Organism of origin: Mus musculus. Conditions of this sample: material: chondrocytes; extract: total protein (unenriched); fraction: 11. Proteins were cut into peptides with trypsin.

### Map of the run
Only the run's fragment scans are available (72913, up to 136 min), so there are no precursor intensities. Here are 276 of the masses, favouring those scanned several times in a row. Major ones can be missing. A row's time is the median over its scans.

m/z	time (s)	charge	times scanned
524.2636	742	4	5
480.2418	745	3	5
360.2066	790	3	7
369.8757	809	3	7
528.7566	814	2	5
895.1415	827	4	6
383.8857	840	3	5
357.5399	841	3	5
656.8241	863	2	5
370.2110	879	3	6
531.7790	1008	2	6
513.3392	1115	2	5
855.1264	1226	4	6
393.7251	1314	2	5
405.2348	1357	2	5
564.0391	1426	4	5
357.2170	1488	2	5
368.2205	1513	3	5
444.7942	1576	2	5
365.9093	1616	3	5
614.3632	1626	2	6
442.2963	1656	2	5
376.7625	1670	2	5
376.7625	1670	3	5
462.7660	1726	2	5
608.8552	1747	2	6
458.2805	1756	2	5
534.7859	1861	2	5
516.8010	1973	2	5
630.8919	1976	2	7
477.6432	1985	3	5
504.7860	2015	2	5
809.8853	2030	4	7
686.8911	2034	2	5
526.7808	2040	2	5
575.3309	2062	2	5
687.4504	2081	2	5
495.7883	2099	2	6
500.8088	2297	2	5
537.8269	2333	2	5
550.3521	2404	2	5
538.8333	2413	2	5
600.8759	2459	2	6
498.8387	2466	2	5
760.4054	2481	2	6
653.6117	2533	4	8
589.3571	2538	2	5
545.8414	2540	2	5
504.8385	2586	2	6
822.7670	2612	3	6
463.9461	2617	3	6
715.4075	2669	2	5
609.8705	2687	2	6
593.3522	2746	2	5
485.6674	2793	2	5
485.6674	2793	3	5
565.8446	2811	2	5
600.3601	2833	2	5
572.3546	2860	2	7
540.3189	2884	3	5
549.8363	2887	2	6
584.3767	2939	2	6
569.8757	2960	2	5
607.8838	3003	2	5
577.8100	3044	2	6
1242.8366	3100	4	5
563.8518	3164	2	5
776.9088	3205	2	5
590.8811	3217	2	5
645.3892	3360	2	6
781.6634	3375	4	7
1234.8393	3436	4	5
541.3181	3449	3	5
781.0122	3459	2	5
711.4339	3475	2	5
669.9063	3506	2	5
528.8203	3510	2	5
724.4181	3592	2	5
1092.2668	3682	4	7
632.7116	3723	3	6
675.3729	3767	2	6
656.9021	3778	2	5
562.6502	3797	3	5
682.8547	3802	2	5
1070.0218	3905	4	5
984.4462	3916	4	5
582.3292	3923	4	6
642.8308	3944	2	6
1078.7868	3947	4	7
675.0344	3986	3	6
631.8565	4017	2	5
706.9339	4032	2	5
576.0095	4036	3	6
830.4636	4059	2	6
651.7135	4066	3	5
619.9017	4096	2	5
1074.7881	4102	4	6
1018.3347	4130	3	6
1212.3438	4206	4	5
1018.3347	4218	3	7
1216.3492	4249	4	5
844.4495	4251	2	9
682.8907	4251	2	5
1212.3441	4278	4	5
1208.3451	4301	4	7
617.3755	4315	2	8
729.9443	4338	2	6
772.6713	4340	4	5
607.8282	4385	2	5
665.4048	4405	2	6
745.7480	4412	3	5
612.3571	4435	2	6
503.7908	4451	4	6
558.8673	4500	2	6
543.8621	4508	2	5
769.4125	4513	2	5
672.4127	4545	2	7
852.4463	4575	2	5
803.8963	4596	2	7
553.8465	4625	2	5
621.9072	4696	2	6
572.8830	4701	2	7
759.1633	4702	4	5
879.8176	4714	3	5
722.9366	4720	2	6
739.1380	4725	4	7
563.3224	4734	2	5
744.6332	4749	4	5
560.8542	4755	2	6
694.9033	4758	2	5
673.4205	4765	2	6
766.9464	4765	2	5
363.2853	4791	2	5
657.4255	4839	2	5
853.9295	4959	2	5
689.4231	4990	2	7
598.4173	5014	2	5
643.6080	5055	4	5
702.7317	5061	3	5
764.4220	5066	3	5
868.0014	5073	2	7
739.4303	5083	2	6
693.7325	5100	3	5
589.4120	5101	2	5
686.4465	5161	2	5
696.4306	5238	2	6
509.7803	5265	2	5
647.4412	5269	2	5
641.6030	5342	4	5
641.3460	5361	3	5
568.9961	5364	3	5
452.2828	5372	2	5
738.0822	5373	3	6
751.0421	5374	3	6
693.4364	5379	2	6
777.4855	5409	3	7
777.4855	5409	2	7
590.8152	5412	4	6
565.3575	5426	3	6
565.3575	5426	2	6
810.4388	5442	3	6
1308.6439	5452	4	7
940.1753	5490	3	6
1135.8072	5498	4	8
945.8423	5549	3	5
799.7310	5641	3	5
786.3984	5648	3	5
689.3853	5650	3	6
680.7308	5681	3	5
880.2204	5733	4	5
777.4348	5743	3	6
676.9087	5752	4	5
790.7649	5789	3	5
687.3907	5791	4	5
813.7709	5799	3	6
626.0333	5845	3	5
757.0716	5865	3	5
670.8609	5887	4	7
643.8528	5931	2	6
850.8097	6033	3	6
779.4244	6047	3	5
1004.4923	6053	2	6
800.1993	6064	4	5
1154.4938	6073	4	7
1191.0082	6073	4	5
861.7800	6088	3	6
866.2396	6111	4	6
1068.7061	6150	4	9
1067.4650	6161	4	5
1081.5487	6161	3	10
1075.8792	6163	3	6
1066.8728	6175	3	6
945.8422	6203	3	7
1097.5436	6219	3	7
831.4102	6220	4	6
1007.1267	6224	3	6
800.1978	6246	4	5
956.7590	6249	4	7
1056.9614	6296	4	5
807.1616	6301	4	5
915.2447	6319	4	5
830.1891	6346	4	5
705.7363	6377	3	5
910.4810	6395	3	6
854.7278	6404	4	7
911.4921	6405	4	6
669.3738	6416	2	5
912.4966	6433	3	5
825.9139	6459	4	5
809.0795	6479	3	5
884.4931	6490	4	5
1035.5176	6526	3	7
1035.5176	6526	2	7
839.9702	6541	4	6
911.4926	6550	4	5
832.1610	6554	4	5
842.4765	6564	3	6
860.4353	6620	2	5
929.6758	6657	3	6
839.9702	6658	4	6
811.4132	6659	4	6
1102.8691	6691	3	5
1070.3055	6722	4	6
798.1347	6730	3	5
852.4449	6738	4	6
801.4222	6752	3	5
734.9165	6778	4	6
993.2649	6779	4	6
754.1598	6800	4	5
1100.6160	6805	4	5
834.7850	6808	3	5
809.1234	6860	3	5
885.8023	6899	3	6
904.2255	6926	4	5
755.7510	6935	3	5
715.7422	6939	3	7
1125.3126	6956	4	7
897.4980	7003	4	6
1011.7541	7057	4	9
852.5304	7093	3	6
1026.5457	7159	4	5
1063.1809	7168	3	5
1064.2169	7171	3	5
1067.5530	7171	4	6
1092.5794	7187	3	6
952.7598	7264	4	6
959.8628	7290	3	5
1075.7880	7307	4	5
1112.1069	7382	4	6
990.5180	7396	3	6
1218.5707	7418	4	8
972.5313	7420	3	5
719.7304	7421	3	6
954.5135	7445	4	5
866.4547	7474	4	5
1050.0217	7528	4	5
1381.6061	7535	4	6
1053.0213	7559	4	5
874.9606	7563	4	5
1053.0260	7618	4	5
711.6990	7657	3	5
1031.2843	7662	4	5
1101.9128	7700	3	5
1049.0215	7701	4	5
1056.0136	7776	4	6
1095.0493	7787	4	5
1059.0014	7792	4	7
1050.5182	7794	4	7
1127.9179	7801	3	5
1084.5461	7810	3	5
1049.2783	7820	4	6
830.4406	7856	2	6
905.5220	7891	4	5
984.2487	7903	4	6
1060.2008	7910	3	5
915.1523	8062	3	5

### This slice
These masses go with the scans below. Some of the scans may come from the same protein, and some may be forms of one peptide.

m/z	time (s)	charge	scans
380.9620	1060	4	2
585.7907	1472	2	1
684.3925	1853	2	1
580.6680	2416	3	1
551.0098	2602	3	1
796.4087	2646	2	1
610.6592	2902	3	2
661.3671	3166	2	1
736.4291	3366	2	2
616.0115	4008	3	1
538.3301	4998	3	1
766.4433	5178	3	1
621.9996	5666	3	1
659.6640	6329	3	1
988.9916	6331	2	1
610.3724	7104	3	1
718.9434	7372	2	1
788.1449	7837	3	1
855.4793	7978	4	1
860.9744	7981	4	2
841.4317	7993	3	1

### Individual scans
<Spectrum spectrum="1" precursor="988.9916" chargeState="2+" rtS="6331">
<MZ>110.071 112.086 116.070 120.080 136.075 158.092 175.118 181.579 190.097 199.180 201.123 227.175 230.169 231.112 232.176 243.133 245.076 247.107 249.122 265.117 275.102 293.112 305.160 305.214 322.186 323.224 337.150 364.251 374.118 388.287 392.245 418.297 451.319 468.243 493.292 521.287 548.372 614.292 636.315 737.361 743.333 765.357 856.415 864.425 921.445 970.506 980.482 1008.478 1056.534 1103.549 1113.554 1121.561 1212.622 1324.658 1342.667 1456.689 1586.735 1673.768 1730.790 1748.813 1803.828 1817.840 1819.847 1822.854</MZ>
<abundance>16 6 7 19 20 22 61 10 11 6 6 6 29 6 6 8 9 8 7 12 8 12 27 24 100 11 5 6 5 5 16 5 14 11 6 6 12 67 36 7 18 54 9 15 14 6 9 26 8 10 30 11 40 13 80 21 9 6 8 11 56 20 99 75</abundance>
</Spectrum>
What each peak is:
- 175.118: y1
- 322.186: y2
- 614.292: y4
- 743.333: y5
- 856.415: y6
- 1056.534: y8
- 1113.554: y9
- 1212.622: y10
- 1456.689: y12
- 392.245: b1
- 521.287: b2
- 636.315: b3
- 765.357: b4
- 864.425: b5
- 921.445: b6
- 1008.478: b7
- 1121.561: b8
- 158.092: y1-17
- 305.160: y2-17
- 1103.549: b8-18
- 364.251: a1
- 493.292: a2
- 737.361: a4
- 980.482: precursor-17^2+
- 199.180: internal LI-28
- 201.123: internal SL
- 227.175: internal LI
- 243.133: internal IE
- 245.076: internal ED
- 265.117: internal EY-28
- 275.102: internal EY-18
- 293.112: internal EY
- 374.118: internal EDE
- 112.086: imm(R-17)
- 120.080: imm(F)
- 136.075: imm(Y)
- 305.214: cleaved tag
Possible identities:
* [TMTpro]-SEDEVGSLIEYEFR - 0.99

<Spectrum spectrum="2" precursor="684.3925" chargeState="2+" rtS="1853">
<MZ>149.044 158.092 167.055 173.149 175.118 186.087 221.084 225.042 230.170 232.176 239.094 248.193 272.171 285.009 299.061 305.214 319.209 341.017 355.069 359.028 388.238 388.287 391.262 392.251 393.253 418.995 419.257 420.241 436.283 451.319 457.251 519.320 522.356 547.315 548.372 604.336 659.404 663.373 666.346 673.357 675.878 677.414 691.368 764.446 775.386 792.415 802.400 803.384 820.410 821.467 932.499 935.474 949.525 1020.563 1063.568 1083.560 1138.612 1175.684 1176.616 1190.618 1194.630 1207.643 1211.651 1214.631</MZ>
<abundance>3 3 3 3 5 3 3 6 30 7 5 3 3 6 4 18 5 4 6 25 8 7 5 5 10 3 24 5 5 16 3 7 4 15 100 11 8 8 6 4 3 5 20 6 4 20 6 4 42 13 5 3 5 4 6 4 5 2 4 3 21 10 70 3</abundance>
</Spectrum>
What each peak is:
- 451.319: y1
- 548.372: y2
- 677.414: y3
- 764.446: y4
- 821.467: y5
- 949.525: y6
- 419.257: b1
- 547.315: b2
- 604.336: b3
- 691.368: b4
- 820.410: b5
- 659.404: y3-18
- 932.499: y6-17
- 673.357: b4-18
- 802.400: b5-18
- 803.384: b5-17
- 391.262: a1
- 519.320: a2
- 663.373: a4
- 792.415: a5
- 675.878: precursor-17^2+
- 158.092: internal QG-28
- 186.087: internal QG
- 305.214: cleaved tag
Possible identities:
* [TMTpro]-NQGSEPK[TMTpro] - 0.99

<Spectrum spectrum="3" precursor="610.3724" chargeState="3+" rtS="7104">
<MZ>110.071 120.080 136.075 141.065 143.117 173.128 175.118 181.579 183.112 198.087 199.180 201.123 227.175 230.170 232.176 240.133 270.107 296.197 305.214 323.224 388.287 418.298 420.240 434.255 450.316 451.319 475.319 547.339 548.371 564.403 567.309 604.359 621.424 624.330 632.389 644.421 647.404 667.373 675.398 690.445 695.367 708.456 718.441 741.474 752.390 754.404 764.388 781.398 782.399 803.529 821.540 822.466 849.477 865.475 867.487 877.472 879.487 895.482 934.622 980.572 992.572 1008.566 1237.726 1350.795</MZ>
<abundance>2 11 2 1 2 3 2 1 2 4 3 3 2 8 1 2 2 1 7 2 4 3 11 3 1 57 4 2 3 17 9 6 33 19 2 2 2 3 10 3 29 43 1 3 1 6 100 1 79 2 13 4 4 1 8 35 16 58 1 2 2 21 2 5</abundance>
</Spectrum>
What each peak is:
- 451.319: y1
- 564.403: y2
- 621.424: y3
- 708.456: y4
- 821.540: y5
- 934.622: y6
- 420.240: b1
- 567.309: b2
- 624.330: b3
- 695.367: b4
- 782.399: b5
- 895.482: b6
- 1008.566: b7
- 690.445: y4-18
- 803.529: y5-18
- 764.388: b5-18
- 877.472: b6-18
- 667.373: a4
- 754.404: a5
- 867.487: a6
- 980.572: a7
- 173.128: internal SL-28
- 183.112: internal SL-18
- 199.180: internal LL-28
- 201.123: internal SL
- 227.175: internal LL
- 120.080: imm(F)
- 305.214: cleaved tag
Possible identities:
* [TMTpro]-DFGASLLLSGLK[TMTpro] - 0.99

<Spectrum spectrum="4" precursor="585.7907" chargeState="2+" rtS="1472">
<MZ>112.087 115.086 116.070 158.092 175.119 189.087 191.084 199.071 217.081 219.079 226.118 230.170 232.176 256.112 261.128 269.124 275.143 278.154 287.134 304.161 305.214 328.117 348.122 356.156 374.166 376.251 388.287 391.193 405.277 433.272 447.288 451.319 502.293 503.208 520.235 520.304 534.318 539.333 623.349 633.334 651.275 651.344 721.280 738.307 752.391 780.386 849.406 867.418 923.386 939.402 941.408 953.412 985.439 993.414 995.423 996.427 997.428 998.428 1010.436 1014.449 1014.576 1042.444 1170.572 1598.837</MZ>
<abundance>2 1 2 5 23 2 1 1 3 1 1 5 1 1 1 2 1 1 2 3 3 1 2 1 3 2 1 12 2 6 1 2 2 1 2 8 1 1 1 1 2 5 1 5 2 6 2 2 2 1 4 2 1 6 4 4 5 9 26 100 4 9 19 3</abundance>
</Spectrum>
What each peak is:
- 175.119: y1
- 304.161: y2
- 391.193: y3
- 520.235: y4
- 651.275: y5
- 738.307: y6
- 433.272: b1
- 520.304: b2
- 651.344: b3
- 780.386: b4
- 867.418: b5
- 158.092: y1-17
- 287.134: y2-17
- 374.166: y3-17
- 503.208: y4-17
- 721.280: y6-17
- 502.293: b2-18
- 633.334: b3-18
- 849.406: b5-18
- 405.277: a1
- 623.349: a3
- 752.391: a4
- 1170.572: precursor
- 348.122: internal SME
- 112.087: imm(R-17)
- 305.214: cleaved tag
Possible identities:
* [TMTpro]-QSMESER - 0.99

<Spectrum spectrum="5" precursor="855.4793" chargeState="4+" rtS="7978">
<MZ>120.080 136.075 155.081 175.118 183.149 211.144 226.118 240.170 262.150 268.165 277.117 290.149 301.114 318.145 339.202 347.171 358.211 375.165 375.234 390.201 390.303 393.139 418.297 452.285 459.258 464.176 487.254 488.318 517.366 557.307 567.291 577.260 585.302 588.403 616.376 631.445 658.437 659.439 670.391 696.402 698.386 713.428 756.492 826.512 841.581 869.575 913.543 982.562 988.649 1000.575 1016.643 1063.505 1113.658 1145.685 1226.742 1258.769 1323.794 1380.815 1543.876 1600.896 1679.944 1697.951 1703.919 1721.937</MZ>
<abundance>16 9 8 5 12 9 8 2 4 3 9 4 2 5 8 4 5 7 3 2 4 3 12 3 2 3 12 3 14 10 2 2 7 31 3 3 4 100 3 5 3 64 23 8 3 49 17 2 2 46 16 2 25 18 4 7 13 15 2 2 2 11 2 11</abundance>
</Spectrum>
What each peak is:
- 175.118: y1
- 262.150: y2
- 375.234: y3
- 488.318: y4
- 616.376: y5
- 713.428: y6
- 826.512: y7
- 913.543: y8
- 1000.575: y9
- 1113.658: y10
- 1226.742: y11
- 1323.794: y12
- 1380.815: y13
- 1543.876: y14
- 1600.896: y15
- 1697.951: y16
- 418.297: b1
- 517.366: b2
- 588.403: b3
- 659.439: b4
- 756.492: b5
- 869.575: b6
- 1016.643: b7
- 1145.685: b8
- 1258.769: b9
- 1721.937: b13
- 358.211: y3-17
- 696.402: y6-17
- 982.562: y9-18
- 1679.944: y16-18
- 1703.919: b13-18
- 390.303: a1
- 631.445: a4
- 841.581: a6
- 988.649: a7
- 155.081: internal PG
- 183.149: internal PL-28
- 211.144: internal PL
- 226.118: internal PQ
- 268.165: internal GPI
- 277.117: internal FE
- 301.114: internal DNA
- 318.145: internal PGY
- 339.202: internal LPQ
- 375.165: internal PGYG
- 390.201: internal LFE
- 393.139: internal YDN
- 452.285: internal LPQL
- 464.176: internal YDNA
- 487.254: internal PLFE
- 585.302: internal PGYGPI
- 120.080: imm(F)
- 136.075: imm(Y)
Possible identities:
* [TMTpro]-LVAAPLFELYDNAPGYGPIISSLPQLLSR - 0.99

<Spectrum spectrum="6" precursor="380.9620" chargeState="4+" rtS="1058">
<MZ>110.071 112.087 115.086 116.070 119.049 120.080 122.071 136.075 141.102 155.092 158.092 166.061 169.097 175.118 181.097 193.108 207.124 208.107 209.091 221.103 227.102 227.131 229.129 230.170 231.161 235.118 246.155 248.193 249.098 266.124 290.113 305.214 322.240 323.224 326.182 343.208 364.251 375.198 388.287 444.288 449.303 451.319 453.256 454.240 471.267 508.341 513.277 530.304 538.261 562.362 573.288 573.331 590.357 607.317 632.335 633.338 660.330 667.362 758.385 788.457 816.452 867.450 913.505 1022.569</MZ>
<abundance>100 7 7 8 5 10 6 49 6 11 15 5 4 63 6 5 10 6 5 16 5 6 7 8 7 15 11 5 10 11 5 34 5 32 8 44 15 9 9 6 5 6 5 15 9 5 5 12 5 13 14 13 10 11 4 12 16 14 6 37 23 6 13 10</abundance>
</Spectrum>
What each peak is:
- 175.118: y1
- 246.155: y2
- 343.208: y3
- 471.267: y4
- 231.161: b1^2+
- 590.357: b2
- 816.452: b4
- 913.505: b5
- 158.092: y1-17
- 229.129: y2-17
- 326.182: y3-17
- 453.256: y4-18
- 454.240: y4-17
- 573.331: b2-17
- 562.362: a2
- 788.457: a4
- 141.102: internal PA-28
- 169.097: internal PA
- 207.124: internal PH-28
- 209.091: internal EP-18
- 227.102: internal EP
- 235.118: internal PH
- 266.124: internal HQ
- 110.071: imm(H)
- 112.087: imm(R-17)
- 305.214: cleaved tag
Possible identities:
* [TMTpro]-REPEPHQPAR - 0.99

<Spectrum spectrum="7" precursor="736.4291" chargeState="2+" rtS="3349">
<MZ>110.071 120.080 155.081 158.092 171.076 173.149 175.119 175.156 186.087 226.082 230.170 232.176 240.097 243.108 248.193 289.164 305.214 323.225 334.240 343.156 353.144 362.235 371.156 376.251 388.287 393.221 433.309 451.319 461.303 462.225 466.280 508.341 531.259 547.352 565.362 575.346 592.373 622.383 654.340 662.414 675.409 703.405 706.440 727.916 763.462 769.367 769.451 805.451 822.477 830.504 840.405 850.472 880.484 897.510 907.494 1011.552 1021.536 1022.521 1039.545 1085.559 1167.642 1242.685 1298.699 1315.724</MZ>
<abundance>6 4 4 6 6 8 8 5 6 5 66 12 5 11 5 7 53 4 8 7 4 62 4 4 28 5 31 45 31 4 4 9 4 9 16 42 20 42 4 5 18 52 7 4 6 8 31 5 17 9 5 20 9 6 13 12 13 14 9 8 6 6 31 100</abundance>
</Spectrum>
What each peak is:
- 451.319: y1
- 565.362: y2
- 622.383: y3
- 769.451: y4
- 897.510: y5
- 1011.552: y6
- 362.235: b1
- 461.303: b2
- 575.346: b3
- 703.405: b4
- 850.472: b5
- 907.494: b6
- 1021.536: b7
- 880.484: y5-17
- 334.240: a1
- 433.309: a2
- 547.352: a3
- 675.409: a4
- 822.477: a5
- 727.916: precursor-17^2+
- 243.108: internal NQ
- 120.080: imm(F)
- 305.214: cleaved tag
Possible identities:
* [TMTpro]-GVNQFGNK[TMTpro] - 0.99

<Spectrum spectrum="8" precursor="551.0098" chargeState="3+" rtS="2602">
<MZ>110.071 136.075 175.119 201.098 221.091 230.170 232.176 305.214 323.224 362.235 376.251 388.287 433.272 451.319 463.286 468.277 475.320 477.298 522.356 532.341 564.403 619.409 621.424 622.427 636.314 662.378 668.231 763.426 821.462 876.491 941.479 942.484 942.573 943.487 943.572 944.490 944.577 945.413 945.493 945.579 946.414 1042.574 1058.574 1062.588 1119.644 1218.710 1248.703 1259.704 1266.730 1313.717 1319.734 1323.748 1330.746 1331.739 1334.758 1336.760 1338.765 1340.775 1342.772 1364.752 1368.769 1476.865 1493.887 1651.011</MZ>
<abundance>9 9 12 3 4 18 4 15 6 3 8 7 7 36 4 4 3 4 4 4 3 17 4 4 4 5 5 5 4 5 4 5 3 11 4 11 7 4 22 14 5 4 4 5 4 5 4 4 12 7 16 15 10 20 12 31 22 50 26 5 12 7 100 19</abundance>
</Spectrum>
What each peak is:
- 451.319: y1
- 522.356: y2
- 619.409: y3
- 376.251: b1
- 477.298: b2
- 662.378: b4
- 763.426: b5
- 1651.011: precursor
- 305.214: cleaved tag
Possible identities:
* [TMTpro]-ATQGTLRPAK[TMTpro] - 0.90

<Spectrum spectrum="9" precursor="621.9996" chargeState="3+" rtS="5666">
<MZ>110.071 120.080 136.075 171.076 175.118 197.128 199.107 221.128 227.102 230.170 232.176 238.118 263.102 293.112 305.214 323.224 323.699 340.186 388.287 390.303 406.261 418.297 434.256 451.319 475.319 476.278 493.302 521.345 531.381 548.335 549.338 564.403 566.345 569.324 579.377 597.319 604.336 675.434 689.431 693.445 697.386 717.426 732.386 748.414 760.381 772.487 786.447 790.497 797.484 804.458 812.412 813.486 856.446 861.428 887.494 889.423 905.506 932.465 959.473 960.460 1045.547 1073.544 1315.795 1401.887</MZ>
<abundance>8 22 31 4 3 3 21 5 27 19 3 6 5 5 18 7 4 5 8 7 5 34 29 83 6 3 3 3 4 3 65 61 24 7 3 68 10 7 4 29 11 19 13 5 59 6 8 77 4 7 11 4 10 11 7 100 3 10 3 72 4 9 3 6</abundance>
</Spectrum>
What each peak is:
- 451.319: y1
- 566.345: y2
- 697.386: y3
- 812.412: y4
- 959.473: y5
- 418.297: b1
- 549.338: b2
- 717.426: b4
- 804.458: b5
- 905.506: b6
- 548.335: y2-18
- 786.447: b5-18
- 887.494: b6-18
- 390.303: a1
- 521.345: a2
- 689.431: a4
- 120.080: imm(F)
- 305.214: cleaved tag
Possible identities:
* [TMTpro]-IMPASTFDMDK[TMTpro] - 0.99
Likely co-fragmented peptide: [TMTpro]-EYYEALPELK[TMTpro] [z=3] - y2 564.403, b2 597.319, y3 693.445, b3 760.381, y4 790.497, b4 889.423, b5 960.460, b6 1073.544

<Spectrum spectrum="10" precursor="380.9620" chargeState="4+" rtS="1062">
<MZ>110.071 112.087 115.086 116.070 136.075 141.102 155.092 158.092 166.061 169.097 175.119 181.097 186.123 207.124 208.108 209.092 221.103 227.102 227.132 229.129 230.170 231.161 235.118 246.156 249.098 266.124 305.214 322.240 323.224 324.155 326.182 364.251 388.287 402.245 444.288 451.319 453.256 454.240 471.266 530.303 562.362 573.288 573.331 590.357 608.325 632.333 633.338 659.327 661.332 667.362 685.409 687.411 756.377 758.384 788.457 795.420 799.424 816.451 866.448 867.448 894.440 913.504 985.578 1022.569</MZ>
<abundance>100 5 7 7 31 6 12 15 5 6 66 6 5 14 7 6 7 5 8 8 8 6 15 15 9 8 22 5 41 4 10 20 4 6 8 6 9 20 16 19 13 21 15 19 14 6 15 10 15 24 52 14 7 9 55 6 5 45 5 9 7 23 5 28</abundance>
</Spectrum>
Same precursor as scan 6 and at about the same time. The peaks in common include scan 6's b1^2+, b2, b4, b5, y1, y2 and y4.
What each peak is:
- 175.119: y1
- 246.156: y2
- 471.266: y4
- 608.325: y5
- 231.161: b1^2+
- 590.357: b2
- 687.411: b3
- 816.451: b4
- 913.504: b5
- 158.092: y1-17
- 229.129: y2-17
- 326.182: y3-17
- 453.256: y4-18
- 454.240: y4-17
- 573.331: b2-17
- 799.424: b4-17
- 562.362: a2
- 788.457: a4
- 141.102: internal PA-28
- 169.097: internal PA
- 207.124: internal PH-28
- 209.092: internal EP-18
- 227.102: internal EP
- 235.118: internal PH
- 266.124: internal HQ
- 324.155: internal PEP
- 110.071: imm(H)
- 112.087: imm(R-17)
- 305.214: cleaved tag
Possible identities:
* [TMTpro]-REPEPHQPAR - 0.99

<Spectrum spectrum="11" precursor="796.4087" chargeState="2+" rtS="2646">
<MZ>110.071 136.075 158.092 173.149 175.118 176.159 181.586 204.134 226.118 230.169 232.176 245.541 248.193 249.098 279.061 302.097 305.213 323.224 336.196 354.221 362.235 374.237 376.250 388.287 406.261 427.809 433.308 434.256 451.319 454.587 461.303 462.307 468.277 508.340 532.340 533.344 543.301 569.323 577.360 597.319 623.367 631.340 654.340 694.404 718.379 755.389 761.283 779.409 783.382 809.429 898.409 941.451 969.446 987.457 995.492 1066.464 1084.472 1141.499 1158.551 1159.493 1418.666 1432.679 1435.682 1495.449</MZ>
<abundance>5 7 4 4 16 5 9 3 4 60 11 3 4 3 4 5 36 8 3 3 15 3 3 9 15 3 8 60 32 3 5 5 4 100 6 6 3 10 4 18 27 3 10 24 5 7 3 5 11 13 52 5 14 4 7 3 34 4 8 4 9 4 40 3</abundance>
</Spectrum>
What each peak is:
- 451.319: y1
- 508.340: y2
- 623.367: y3
- 694.404: y4
- 809.429: y5
- 995.492: y7
- 1158.551: y8
- 434.256: b1
- 597.319: b2
- 654.340: b3
- 783.382: b4
- 898.409: b5
- 969.446: b6
- 1084.472: b7
- 1141.499: b8
- 433.308: y1-18
- 1066.464: b7-18
- 406.261: a1
- 569.323: a2
- 755.389: a4
- 941.451: a6
- 302.097: internal GED
- 136.075: imm(Y)
- 305.213: cleaved tag
Possible identities:
* [TMTpro]-EYGEDAN[Deamidated]GK[TMTpro] - 0.99

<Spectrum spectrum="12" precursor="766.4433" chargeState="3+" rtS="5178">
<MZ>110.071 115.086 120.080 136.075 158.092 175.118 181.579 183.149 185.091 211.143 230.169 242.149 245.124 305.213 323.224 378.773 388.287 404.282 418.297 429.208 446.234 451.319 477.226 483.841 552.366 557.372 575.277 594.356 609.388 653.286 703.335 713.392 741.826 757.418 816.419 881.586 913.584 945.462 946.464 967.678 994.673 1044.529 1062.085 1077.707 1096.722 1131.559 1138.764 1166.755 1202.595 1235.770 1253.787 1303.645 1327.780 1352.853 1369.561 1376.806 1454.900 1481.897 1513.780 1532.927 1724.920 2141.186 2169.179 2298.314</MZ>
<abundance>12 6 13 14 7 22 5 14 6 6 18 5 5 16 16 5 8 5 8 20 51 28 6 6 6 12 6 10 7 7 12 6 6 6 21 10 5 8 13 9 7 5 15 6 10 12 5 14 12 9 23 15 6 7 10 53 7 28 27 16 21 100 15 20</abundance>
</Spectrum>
What each peak is:
- 175.118: y1
- 446.234: y4
- 575.277: y5
- 703.335: y6
- 816.419: y7
- 945.462: y8
- 1044.529: y9
- 1131.559: y10
- 1202.595: y11
- 1303.645: y12
- 1513.780: y14
- 418.297: b1
- 881.586: b5
- 994.673: b6
- 1166.755: b8
- 1253.787: b9
- 1352.853: b10
- 1481.897: b11
- 158.092: y1-17
- 245.124: y2-17
- 429.208: y4-17
- 557.372: b2-17
- 1077.707: b7-18
- 1235.770: b9-18
- 1138.764: a8
- 183.149: internal PI-28
- 185.091: internal PS
- 211.143: internal PI
- 242.149: internal IQ
- 305.213: cleaved tag
Possible identities:
* [TMTpro]-LRPIPITASVEIQEPSSR - 0.99

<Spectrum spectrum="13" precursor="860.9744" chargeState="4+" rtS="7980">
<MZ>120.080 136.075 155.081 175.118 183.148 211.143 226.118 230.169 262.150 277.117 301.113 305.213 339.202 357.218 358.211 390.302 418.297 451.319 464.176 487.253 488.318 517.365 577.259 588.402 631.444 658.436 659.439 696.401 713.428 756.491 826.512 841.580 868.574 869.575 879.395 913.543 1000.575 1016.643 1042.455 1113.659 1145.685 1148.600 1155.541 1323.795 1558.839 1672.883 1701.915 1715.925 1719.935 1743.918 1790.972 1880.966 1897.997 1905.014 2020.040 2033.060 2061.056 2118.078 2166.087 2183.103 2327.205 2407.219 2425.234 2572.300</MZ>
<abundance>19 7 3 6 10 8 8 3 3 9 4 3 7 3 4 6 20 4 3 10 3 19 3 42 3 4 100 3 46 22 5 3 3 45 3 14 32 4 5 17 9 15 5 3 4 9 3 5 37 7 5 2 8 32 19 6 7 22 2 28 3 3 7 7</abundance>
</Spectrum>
Compared with scan 5, the neutral mass is about 21.98 Da heavier. Recurring here: scan 5's y2, y4, y6, y7, y8, y9, y10 and y12. Moved by the same mass: scan 5's b13 to 1743.918.
What each peak is:
- 175.118: y1
- 262.150: y2
- 488.318: y4
- 713.428: y6
- 357.218: y6^2+
- 826.512: y7
- 913.543: y8
- 1000.575: y9
- 1113.659: y10
- 1323.795: y12
- 2020.040: y19
- 2183.103: y20
- 1148.600: y21^2+
- 2425.234: y22
- 2572.300: y23
- 418.297: b1
- 517.365: b2
- 588.402: b3
- 659.439: b4
- 756.491: b5
- 869.575: b6
- 1016.643: b7
- 1145.685: b8
- 1558.839: b11
- 1672.883: b12
- 1743.918: b13
- 1897.997: b15
- 2061.056: b16
- 2118.078: b17
- 358.211: y3-17
- 696.401: y6-17
- 2166.087: y20-17
- 2407.219: y22-18
- 1880.966: b15-17
- 390.302: a1
- 631.444: a4
- 841.580: a6
- 1715.925: a13
- 2033.060: a16
- 155.081: internal PG
- 183.148: internal PL-28
- 211.143: internal PL
- 226.118: internal PQ
- 277.117: internal FE
- 339.202: internal LPQ
- 487.253: internal PLFE
- 120.080: imm(F)
- 136.075: imm(Y)
- 305.213: cleaved tag
Possible identities:
* [TMTpro]-LVAAPLFELYDNAPGYGPIISSLPQLLSR, carrying a sodium ion in place of a proton (+21.982 Da) at an undetermined site - 0.90

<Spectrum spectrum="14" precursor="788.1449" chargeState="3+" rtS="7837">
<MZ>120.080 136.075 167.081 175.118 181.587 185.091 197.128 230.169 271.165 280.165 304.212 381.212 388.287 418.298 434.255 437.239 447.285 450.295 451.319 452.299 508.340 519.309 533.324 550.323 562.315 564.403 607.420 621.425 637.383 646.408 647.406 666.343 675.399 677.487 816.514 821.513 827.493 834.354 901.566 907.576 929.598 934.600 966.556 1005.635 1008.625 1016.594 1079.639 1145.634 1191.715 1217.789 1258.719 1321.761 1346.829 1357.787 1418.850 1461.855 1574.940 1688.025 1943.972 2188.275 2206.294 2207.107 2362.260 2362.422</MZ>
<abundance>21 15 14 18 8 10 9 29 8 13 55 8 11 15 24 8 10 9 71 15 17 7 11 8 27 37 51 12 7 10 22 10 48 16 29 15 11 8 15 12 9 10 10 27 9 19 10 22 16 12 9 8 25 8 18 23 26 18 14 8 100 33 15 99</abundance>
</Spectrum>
What each peak is:
- 175.118: y1
- 607.420: y2
- 304.212: y2^2+
- 821.513: y4
- 934.600: y5
- 1005.635: y6
- 1217.789: y8
- 1346.829: y9
- 1461.855: y10
- 1574.940: y11
- 1688.025: y12
- 434.255: b1
- 562.315: b2
- 675.399: b3
- 901.566: b5
- 1016.594: b6
- 1145.634: b7
- 1258.719: b8
- 1357.787: b9
- 647.406: a3
- 2362.422: precursor
Possible identities:
* [TMTpro]-EQLLLDELVALVDK[TMTpro]R - 0.99

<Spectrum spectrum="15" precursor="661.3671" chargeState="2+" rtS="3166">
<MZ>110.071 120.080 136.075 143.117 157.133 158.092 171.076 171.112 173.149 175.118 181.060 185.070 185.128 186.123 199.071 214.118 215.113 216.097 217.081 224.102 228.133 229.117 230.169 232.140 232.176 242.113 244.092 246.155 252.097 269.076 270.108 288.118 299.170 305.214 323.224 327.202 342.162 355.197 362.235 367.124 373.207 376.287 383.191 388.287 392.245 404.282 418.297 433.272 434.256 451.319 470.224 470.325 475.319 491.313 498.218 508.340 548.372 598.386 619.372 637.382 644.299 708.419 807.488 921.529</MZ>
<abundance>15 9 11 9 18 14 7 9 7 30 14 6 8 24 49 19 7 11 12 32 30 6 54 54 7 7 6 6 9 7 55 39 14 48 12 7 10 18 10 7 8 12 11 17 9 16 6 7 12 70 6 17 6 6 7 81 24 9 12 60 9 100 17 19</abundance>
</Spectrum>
What each peak is:
- 451.319: y1
- 508.340: y2
- 637.382: y3
- 708.419: y4
- 807.488: y5
- 921.529: y6
- 217.081: b2
- 288.118: b3
- 491.313: y2-17
- 619.372: y3-18
- 199.071: b2-18
- 270.108: b3-18
- 383.191: b4-18
- 498.218: b5-17
- 143.117: internal VA-28
- 157.133: internal AI-28
- 171.112: internal VA
- 185.128: internal AI
- 186.123: internal NV-28
- 214.118: internal NV
- 228.133: internal IN
- 299.170: internal AIN
- 327.202: internal INV
- 305.214: cleaved tag
Possible identities:
* ESAINVAEGK[TMTpro] - 0.99

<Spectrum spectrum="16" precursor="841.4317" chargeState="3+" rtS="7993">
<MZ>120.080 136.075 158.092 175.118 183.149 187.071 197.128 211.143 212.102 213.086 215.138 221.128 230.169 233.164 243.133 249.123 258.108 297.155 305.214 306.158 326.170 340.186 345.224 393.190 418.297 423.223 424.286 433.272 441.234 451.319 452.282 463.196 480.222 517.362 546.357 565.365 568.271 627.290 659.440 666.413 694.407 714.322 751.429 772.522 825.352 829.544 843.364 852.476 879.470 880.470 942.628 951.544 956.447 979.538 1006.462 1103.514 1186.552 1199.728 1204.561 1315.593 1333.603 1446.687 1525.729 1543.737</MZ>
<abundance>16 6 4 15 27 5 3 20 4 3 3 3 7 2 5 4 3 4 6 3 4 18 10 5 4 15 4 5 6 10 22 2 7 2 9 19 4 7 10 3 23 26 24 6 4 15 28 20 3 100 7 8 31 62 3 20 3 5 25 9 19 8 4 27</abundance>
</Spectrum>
What each peak is:
- 175.118: y1
- 306.158: y2
- 393.190: y3
- 480.222: y4
- 627.290: y5
- 714.322: y6
- 843.364: y7
- 956.447: y8
- 1103.514: y9
- 1204.561: y10
- 1333.603: y11
- 1446.687: y12
- 1543.737: y13
- 452.282: b1
- 565.365: b2
- 694.407: b3
- 751.429: b4
- 880.470: b5
- 979.538: b6
- 158.092: y1-17
- 463.196: y4-17
- 825.352: y7-18
- 1186.552: y10-18
- 1315.593: y11-18
- 1525.729: y13-18
- 424.286: a1
- 666.413: a3
- 852.476: a5
- 951.544: a6
- 183.149: internal PL-28
- 187.071: internal EG
- 197.128: internal VP
- 211.143: internal PL
- 215.138: internal LE-28
- 221.128: internal TF-28
- 243.133: internal LE
- 249.123: internal TF
- 326.170: internal EVP
- 340.186: internal PLE
- 441.234: internal PLET
- 120.080: imm(F)
- 305.214: cleaved tag
Possible identities:
* [TMTpro]-FLEGEVPLETFLESFSSMR - 0.99

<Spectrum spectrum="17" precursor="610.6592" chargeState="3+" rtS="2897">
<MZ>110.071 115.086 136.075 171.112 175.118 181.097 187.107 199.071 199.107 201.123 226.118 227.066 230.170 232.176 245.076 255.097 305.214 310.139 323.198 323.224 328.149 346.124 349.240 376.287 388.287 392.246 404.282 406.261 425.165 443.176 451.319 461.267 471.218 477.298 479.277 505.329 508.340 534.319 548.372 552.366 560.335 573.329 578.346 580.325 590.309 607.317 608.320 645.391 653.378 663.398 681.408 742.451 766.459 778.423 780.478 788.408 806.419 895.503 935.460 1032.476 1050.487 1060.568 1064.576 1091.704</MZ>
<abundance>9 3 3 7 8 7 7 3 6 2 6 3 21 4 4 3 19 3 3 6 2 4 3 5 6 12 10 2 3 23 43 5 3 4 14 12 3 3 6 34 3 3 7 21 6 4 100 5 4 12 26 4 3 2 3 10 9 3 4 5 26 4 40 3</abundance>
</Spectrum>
What each peak is:
- 451.319: y1
- 552.366: y2
- 681.408: y3
- 780.478: y4
- 895.503: y5
- 392.246: b1
- 479.277: b2
- 608.320: b3
- 806.419: b5
- 935.460: b6
- 1050.487: b7
- 663.398: y3-18
- 461.267: b2-18
- 590.309: b3-18
- 788.408: b5-18
- 1032.476: b7-18
- 580.325: a3
- 778.423: a5
- 171.112: internal PT-28
- 181.097: internal PT-18
- 199.107: internal PT
- 227.066: internal ED-18
- 245.076: internal ED
- 310.139: internal EPT-18
- 328.149: internal EPT
- 346.124: internal TED
- 443.176: internal PTED
- 305.214: cleaved tag
Possible identities:
* [TMTpro]-SSEPTEDVETK[TMTpro] - 0.99

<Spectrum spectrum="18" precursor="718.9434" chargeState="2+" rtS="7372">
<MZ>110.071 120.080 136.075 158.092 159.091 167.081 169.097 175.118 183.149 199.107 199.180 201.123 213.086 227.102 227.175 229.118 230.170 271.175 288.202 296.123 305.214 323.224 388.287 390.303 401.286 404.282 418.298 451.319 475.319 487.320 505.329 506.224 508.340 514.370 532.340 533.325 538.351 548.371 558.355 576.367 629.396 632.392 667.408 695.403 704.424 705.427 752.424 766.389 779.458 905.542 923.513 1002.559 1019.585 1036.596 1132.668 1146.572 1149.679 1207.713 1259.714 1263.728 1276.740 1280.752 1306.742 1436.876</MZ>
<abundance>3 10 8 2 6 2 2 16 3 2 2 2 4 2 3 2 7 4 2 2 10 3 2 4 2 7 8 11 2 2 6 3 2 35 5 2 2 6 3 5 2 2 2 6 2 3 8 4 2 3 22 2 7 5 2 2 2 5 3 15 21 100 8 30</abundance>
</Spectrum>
What each peak is:
- 175.118: y1
- 288.202: y2
- 401.286: y3
- 514.370: y4
- 629.396: y5
- 905.542: y7
- 1019.585: y8
- 418.298: b1
- 532.340: b2
- 695.403: b3
- 923.513: b5
- 1036.596: b6
- 1149.679: b7
- 158.092: y1-17
- 271.175: y2-17
- 1002.559: y8-17
- 390.303: a1
- 667.408: a3
- 1436.876: precursor
- 506.224: internal NYLD
- 136.075: imm(Y)
- 305.214: cleaved tag
Possible identities:
* [TMTpro]-LNYLDILLR - 0.99

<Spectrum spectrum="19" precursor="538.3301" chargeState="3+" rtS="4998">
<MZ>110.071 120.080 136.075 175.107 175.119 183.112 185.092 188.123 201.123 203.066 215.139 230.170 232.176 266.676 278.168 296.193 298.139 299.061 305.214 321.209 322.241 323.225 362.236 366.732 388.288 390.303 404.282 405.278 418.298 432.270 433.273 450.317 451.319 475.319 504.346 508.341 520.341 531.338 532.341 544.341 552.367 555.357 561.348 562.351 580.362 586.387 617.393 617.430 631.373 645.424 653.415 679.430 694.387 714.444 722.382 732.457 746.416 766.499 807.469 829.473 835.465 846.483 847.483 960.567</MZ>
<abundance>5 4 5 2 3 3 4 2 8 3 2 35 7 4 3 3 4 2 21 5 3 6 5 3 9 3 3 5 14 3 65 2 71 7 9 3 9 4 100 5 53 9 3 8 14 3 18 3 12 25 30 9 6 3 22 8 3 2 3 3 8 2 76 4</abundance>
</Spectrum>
What each peak is:
- 451.319: y1
- 552.367: y2
- 653.415: y3
- 766.499: y4
- 433.273: b1
- 532.341: b2
- 645.424: b3
- 732.457: b4
- 847.483: b5
- 960.567: b6
- 714.444: b4-18
- 829.473: b5-18
- 405.278: a1
- 504.346: a2
- 617.430: a3
- 183.112: internal LS-18
- 201.123: internal LS
- 203.066: internal SD
- 215.139: internal LT
- 305.214: cleaved tag
Possible identities:
* [TMTpro]-QVLSDLTTK[TMTpro] - 0.99

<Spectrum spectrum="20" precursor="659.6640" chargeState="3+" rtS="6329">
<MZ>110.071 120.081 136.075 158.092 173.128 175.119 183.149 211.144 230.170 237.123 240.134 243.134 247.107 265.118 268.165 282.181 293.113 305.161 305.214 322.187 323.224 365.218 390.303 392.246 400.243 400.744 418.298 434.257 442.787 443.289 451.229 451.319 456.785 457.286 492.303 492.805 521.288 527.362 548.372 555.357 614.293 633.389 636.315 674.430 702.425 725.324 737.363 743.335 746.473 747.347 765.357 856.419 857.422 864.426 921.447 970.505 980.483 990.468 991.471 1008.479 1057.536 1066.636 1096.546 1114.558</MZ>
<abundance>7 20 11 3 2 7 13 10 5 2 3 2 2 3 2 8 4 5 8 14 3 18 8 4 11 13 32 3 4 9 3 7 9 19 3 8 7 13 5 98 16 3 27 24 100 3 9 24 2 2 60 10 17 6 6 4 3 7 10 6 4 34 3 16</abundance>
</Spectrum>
Same neutral mass as scan 1, in a different charge state and at about the same time. Shared peaks include scan 1's b5, b6, b7, y1, y2, y4, y5 and y6.
What each peak is:
- 175.119: y1
- 322.187: y2
- 451.229: y3
- 614.293: y4
- 743.335: y5
- 856.419: y6
- 392.246: b1
- 521.288: b2
- 636.315: b3
- 765.357: b4
- 864.426: b5
- 921.447: b6
- 1008.479: b7
- 158.092: y1-17
- 305.161: y2-17
- 725.324: y5-18
- 747.347: b4-18
- 990.468: b7-18
- 737.363: a4
- 980.483: a7
- 120.081: imm(F)
- 136.075: imm(Y)
- 305.214: cleaved tag
Possible identities:
* [TMTpro]-SEDEVGSLIEYEFR - 0.99

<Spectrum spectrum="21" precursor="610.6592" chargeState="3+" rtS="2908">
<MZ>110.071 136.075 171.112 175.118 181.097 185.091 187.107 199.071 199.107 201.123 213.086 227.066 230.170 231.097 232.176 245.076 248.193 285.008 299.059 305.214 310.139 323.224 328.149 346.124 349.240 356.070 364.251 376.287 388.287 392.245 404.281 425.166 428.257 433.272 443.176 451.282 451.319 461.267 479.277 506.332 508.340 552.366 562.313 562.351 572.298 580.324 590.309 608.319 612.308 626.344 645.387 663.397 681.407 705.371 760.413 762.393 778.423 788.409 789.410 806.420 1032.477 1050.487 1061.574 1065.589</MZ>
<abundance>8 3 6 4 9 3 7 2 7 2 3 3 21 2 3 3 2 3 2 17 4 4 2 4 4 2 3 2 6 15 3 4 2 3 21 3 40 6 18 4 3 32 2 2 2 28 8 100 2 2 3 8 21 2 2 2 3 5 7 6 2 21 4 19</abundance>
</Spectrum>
The same precursor as scan 17 and at about the same time. The peaks in common include that scan's b1, b2, b3, b5, b7, y1, y2 and y3.
What each peak is:
- 451.319: y1
- 552.366: y2
- 681.407: y3
- 392.245: b1
- 479.277: b2
- 608.319: b3
- 705.371: b4
- 806.420: b5
- 1050.487: b7
- 663.397: y3-18
- 461.267: b2-18
- 590.309: b3-18
- 788.409: b5-18
- 1032.477: b7-18
- 364.251: a1
- 451.282: a2
- 580.324: a3
- 778.423: a5
- 171.112: internal PT-28
- 181.097: internal PT-18
- 199.107: internal PT
- 213.086: internal TE-18
- 227.066: internal ED-18
- 231.097: internal TE
- 245.076: internal ED
- 310.139: internal EPT-18
- 328.149: internal EPT
- 346.124: internal TED
- 443.176: internal PTED
- 305.214: cleaved tag
Possible identities:
* [TMTpro]-SSEPTEDVETK[TMTpro] - 0.99

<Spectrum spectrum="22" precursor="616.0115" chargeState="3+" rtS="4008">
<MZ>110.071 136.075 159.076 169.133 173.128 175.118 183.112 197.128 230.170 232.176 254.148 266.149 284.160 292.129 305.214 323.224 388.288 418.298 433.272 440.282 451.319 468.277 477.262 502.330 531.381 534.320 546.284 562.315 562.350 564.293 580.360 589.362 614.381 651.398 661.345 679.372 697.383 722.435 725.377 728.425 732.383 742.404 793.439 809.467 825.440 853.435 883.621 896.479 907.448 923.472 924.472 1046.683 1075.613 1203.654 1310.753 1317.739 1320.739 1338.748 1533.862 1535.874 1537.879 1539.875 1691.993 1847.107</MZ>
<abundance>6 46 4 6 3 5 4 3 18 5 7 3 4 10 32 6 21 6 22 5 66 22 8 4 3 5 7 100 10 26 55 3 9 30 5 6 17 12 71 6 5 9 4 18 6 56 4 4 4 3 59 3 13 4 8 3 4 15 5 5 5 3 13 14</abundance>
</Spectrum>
What each peak is:
- 451.319: y1
- 580.360: y2
- 651.398: y3
- 722.435: y4
- 809.467: y5
- 433.272: b1
- 562.315: b2
- 725.377: b3
- 853.435: b4
- 924.472: b5
- 562.350: y2-18
- 907.448: b5-17
- 534.320: a2
- 697.383: a3
- 825.440: a4
- 896.479: a5
- 159.076: internal SA
- 292.129: internal YQ
- 136.075: imm(Y)
- 305.214: cleaved tag
Possible identities:
* [TMTpro]-QEYQALSAAEK[TMTpro] - 0.99

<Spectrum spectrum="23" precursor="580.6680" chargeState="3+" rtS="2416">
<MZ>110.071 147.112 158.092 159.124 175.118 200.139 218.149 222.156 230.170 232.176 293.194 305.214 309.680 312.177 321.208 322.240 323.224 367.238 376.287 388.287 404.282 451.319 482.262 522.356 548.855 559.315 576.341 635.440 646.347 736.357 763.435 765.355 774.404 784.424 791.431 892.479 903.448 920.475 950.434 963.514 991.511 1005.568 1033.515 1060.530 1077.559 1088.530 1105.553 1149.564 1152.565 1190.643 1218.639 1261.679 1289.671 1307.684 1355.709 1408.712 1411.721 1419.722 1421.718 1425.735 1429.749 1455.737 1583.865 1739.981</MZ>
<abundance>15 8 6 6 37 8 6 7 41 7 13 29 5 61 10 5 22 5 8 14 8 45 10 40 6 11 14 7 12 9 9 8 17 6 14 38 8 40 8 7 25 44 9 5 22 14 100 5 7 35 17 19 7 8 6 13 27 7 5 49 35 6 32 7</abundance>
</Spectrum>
What each peak is:
- 451.319: y1
- 522.356: y2
- 635.440: y3
- 576.341: b2
- 791.431: b4
- 920.475: b5
- 991.511: b6
- 1105.553: b7
- 1218.639: b8
- 1289.671: b9
- 1261.679: y9-18
- 559.315: b2-17
- 646.347: b3-17
- 774.404: b4-17
- 903.448: b5-17
- 1088.530: b7-17
- 763.435: a4
- 892.479: a5
- 963.514: a6
- 1077.559: a7
- 1190.643: a8
- 1739.981: precursor
- 305.214: cleaved tag
Possible identities:
* [TMTpro]-RDSQEANLAK[TMTpro] - 0.99

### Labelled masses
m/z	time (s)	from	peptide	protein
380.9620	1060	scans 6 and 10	[TMTpro]-REPEPHQPAR	Ehbp1
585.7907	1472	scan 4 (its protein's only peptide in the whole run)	[TMTpro]-QSMESER	Kcmf1 (rests on one peptide)
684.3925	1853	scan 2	[TMTpro]-NQGSEPK[TMTpro]	Itga6
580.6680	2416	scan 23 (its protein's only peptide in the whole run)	[TMTpro]-RDSQEANLAK[TMTpro]	Ebpl (rests on one peptide)
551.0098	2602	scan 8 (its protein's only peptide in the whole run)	[TMTpro]-ATQGTLRPAK[TMTpro]	Amotl2 (rests on one peptide)
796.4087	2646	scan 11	[TMTpro]-EYGEDAN[Deamidated]GK[TMTpro]	Carnmt1
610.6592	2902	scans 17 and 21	[TMTpro]-SSEPTEDVETK[TMTpro]	Tgoln1 (or a close relative)
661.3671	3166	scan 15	ESAINVAEGK[TMTpro]	Stoml2
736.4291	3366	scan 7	[TMTpro]-GVNQFGNK[TMTpro]	Nudt21
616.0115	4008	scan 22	[TMTpro]-QEYQALSAAEK[TMTpro]	Mrps27
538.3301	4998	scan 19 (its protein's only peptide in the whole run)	[TMTpro]-QVLSDLTTK[TMTpro]	Ufsp2 (rests on one peptide)
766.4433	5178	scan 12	[TMTpro]-LRPIPITASVEIQEPSSR	Itga6
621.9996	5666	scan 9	[TMTpro]-IMPASTFDMDK[TMTpro]	Carnmt1
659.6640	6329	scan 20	[TMTpro]-SEDEVGSLIEYEFR	Itga6
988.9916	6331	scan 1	[TMTpro]-SEDEVGSLIEYEFR	Itga6
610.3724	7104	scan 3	[TMTpro]-DFGASLLLSGLK[TMTpro]	Mrps27
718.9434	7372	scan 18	[TMTpro]-LNYLDILLR	Itga6
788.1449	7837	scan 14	[TMTpro]-EQLLLDELVALVDK[TMTpro]R	Ehbp1
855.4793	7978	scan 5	[TMTpro]-LVAAPLFELYDNAPGYGPIISSLPQLLSR	Nudt21
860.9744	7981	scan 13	[TMTpro]-LVAAPLFELYDNAPGYGPIISSLPQLLSR + a sodium ion in place of a proton (+21.982 Da) (site open)	Nudt21
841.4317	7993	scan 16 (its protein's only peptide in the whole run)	[TMTpro]-FLEGEVPLETFLESFSSMR	Vps37c (rests on one peptide)

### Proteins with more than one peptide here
- Scans 1, 2, 12, 18 and 20: 4 peptides of Integrin alpha-6 (Itga6, Q61739). These scans cover residues 541-547, 577-594, 822-835 and 968-976 of its 1091 residues.
- Scans 3 and 22: 2 peptides of Small ribosomal subunit protein mS27 (Mrps27, Q8BK72). These scans cover residues 203-214 and 403-413 of its 415 residues.
- Scans 5, 7 and 13: 2 peptides of Cleavage and polyadenylation specificity factor subunit 5 (Nudt21, Q9CQF3). These scans cover residues 16-23 and 193-221 of its 227 residues.
- Scans 6, 10 and 14: 2 peptides of EH domain-binding protein 1 (Ehbp1, Q69ZW3). These scans cover residues 603-612 and 1175-1189 of its 1231 residues.
- Scans 9 and 11: 2 peptides of Carnosine N-methyltransferase (Carnmt1, Q80UY1). These scans cover residues 129-148 of its 400 residues.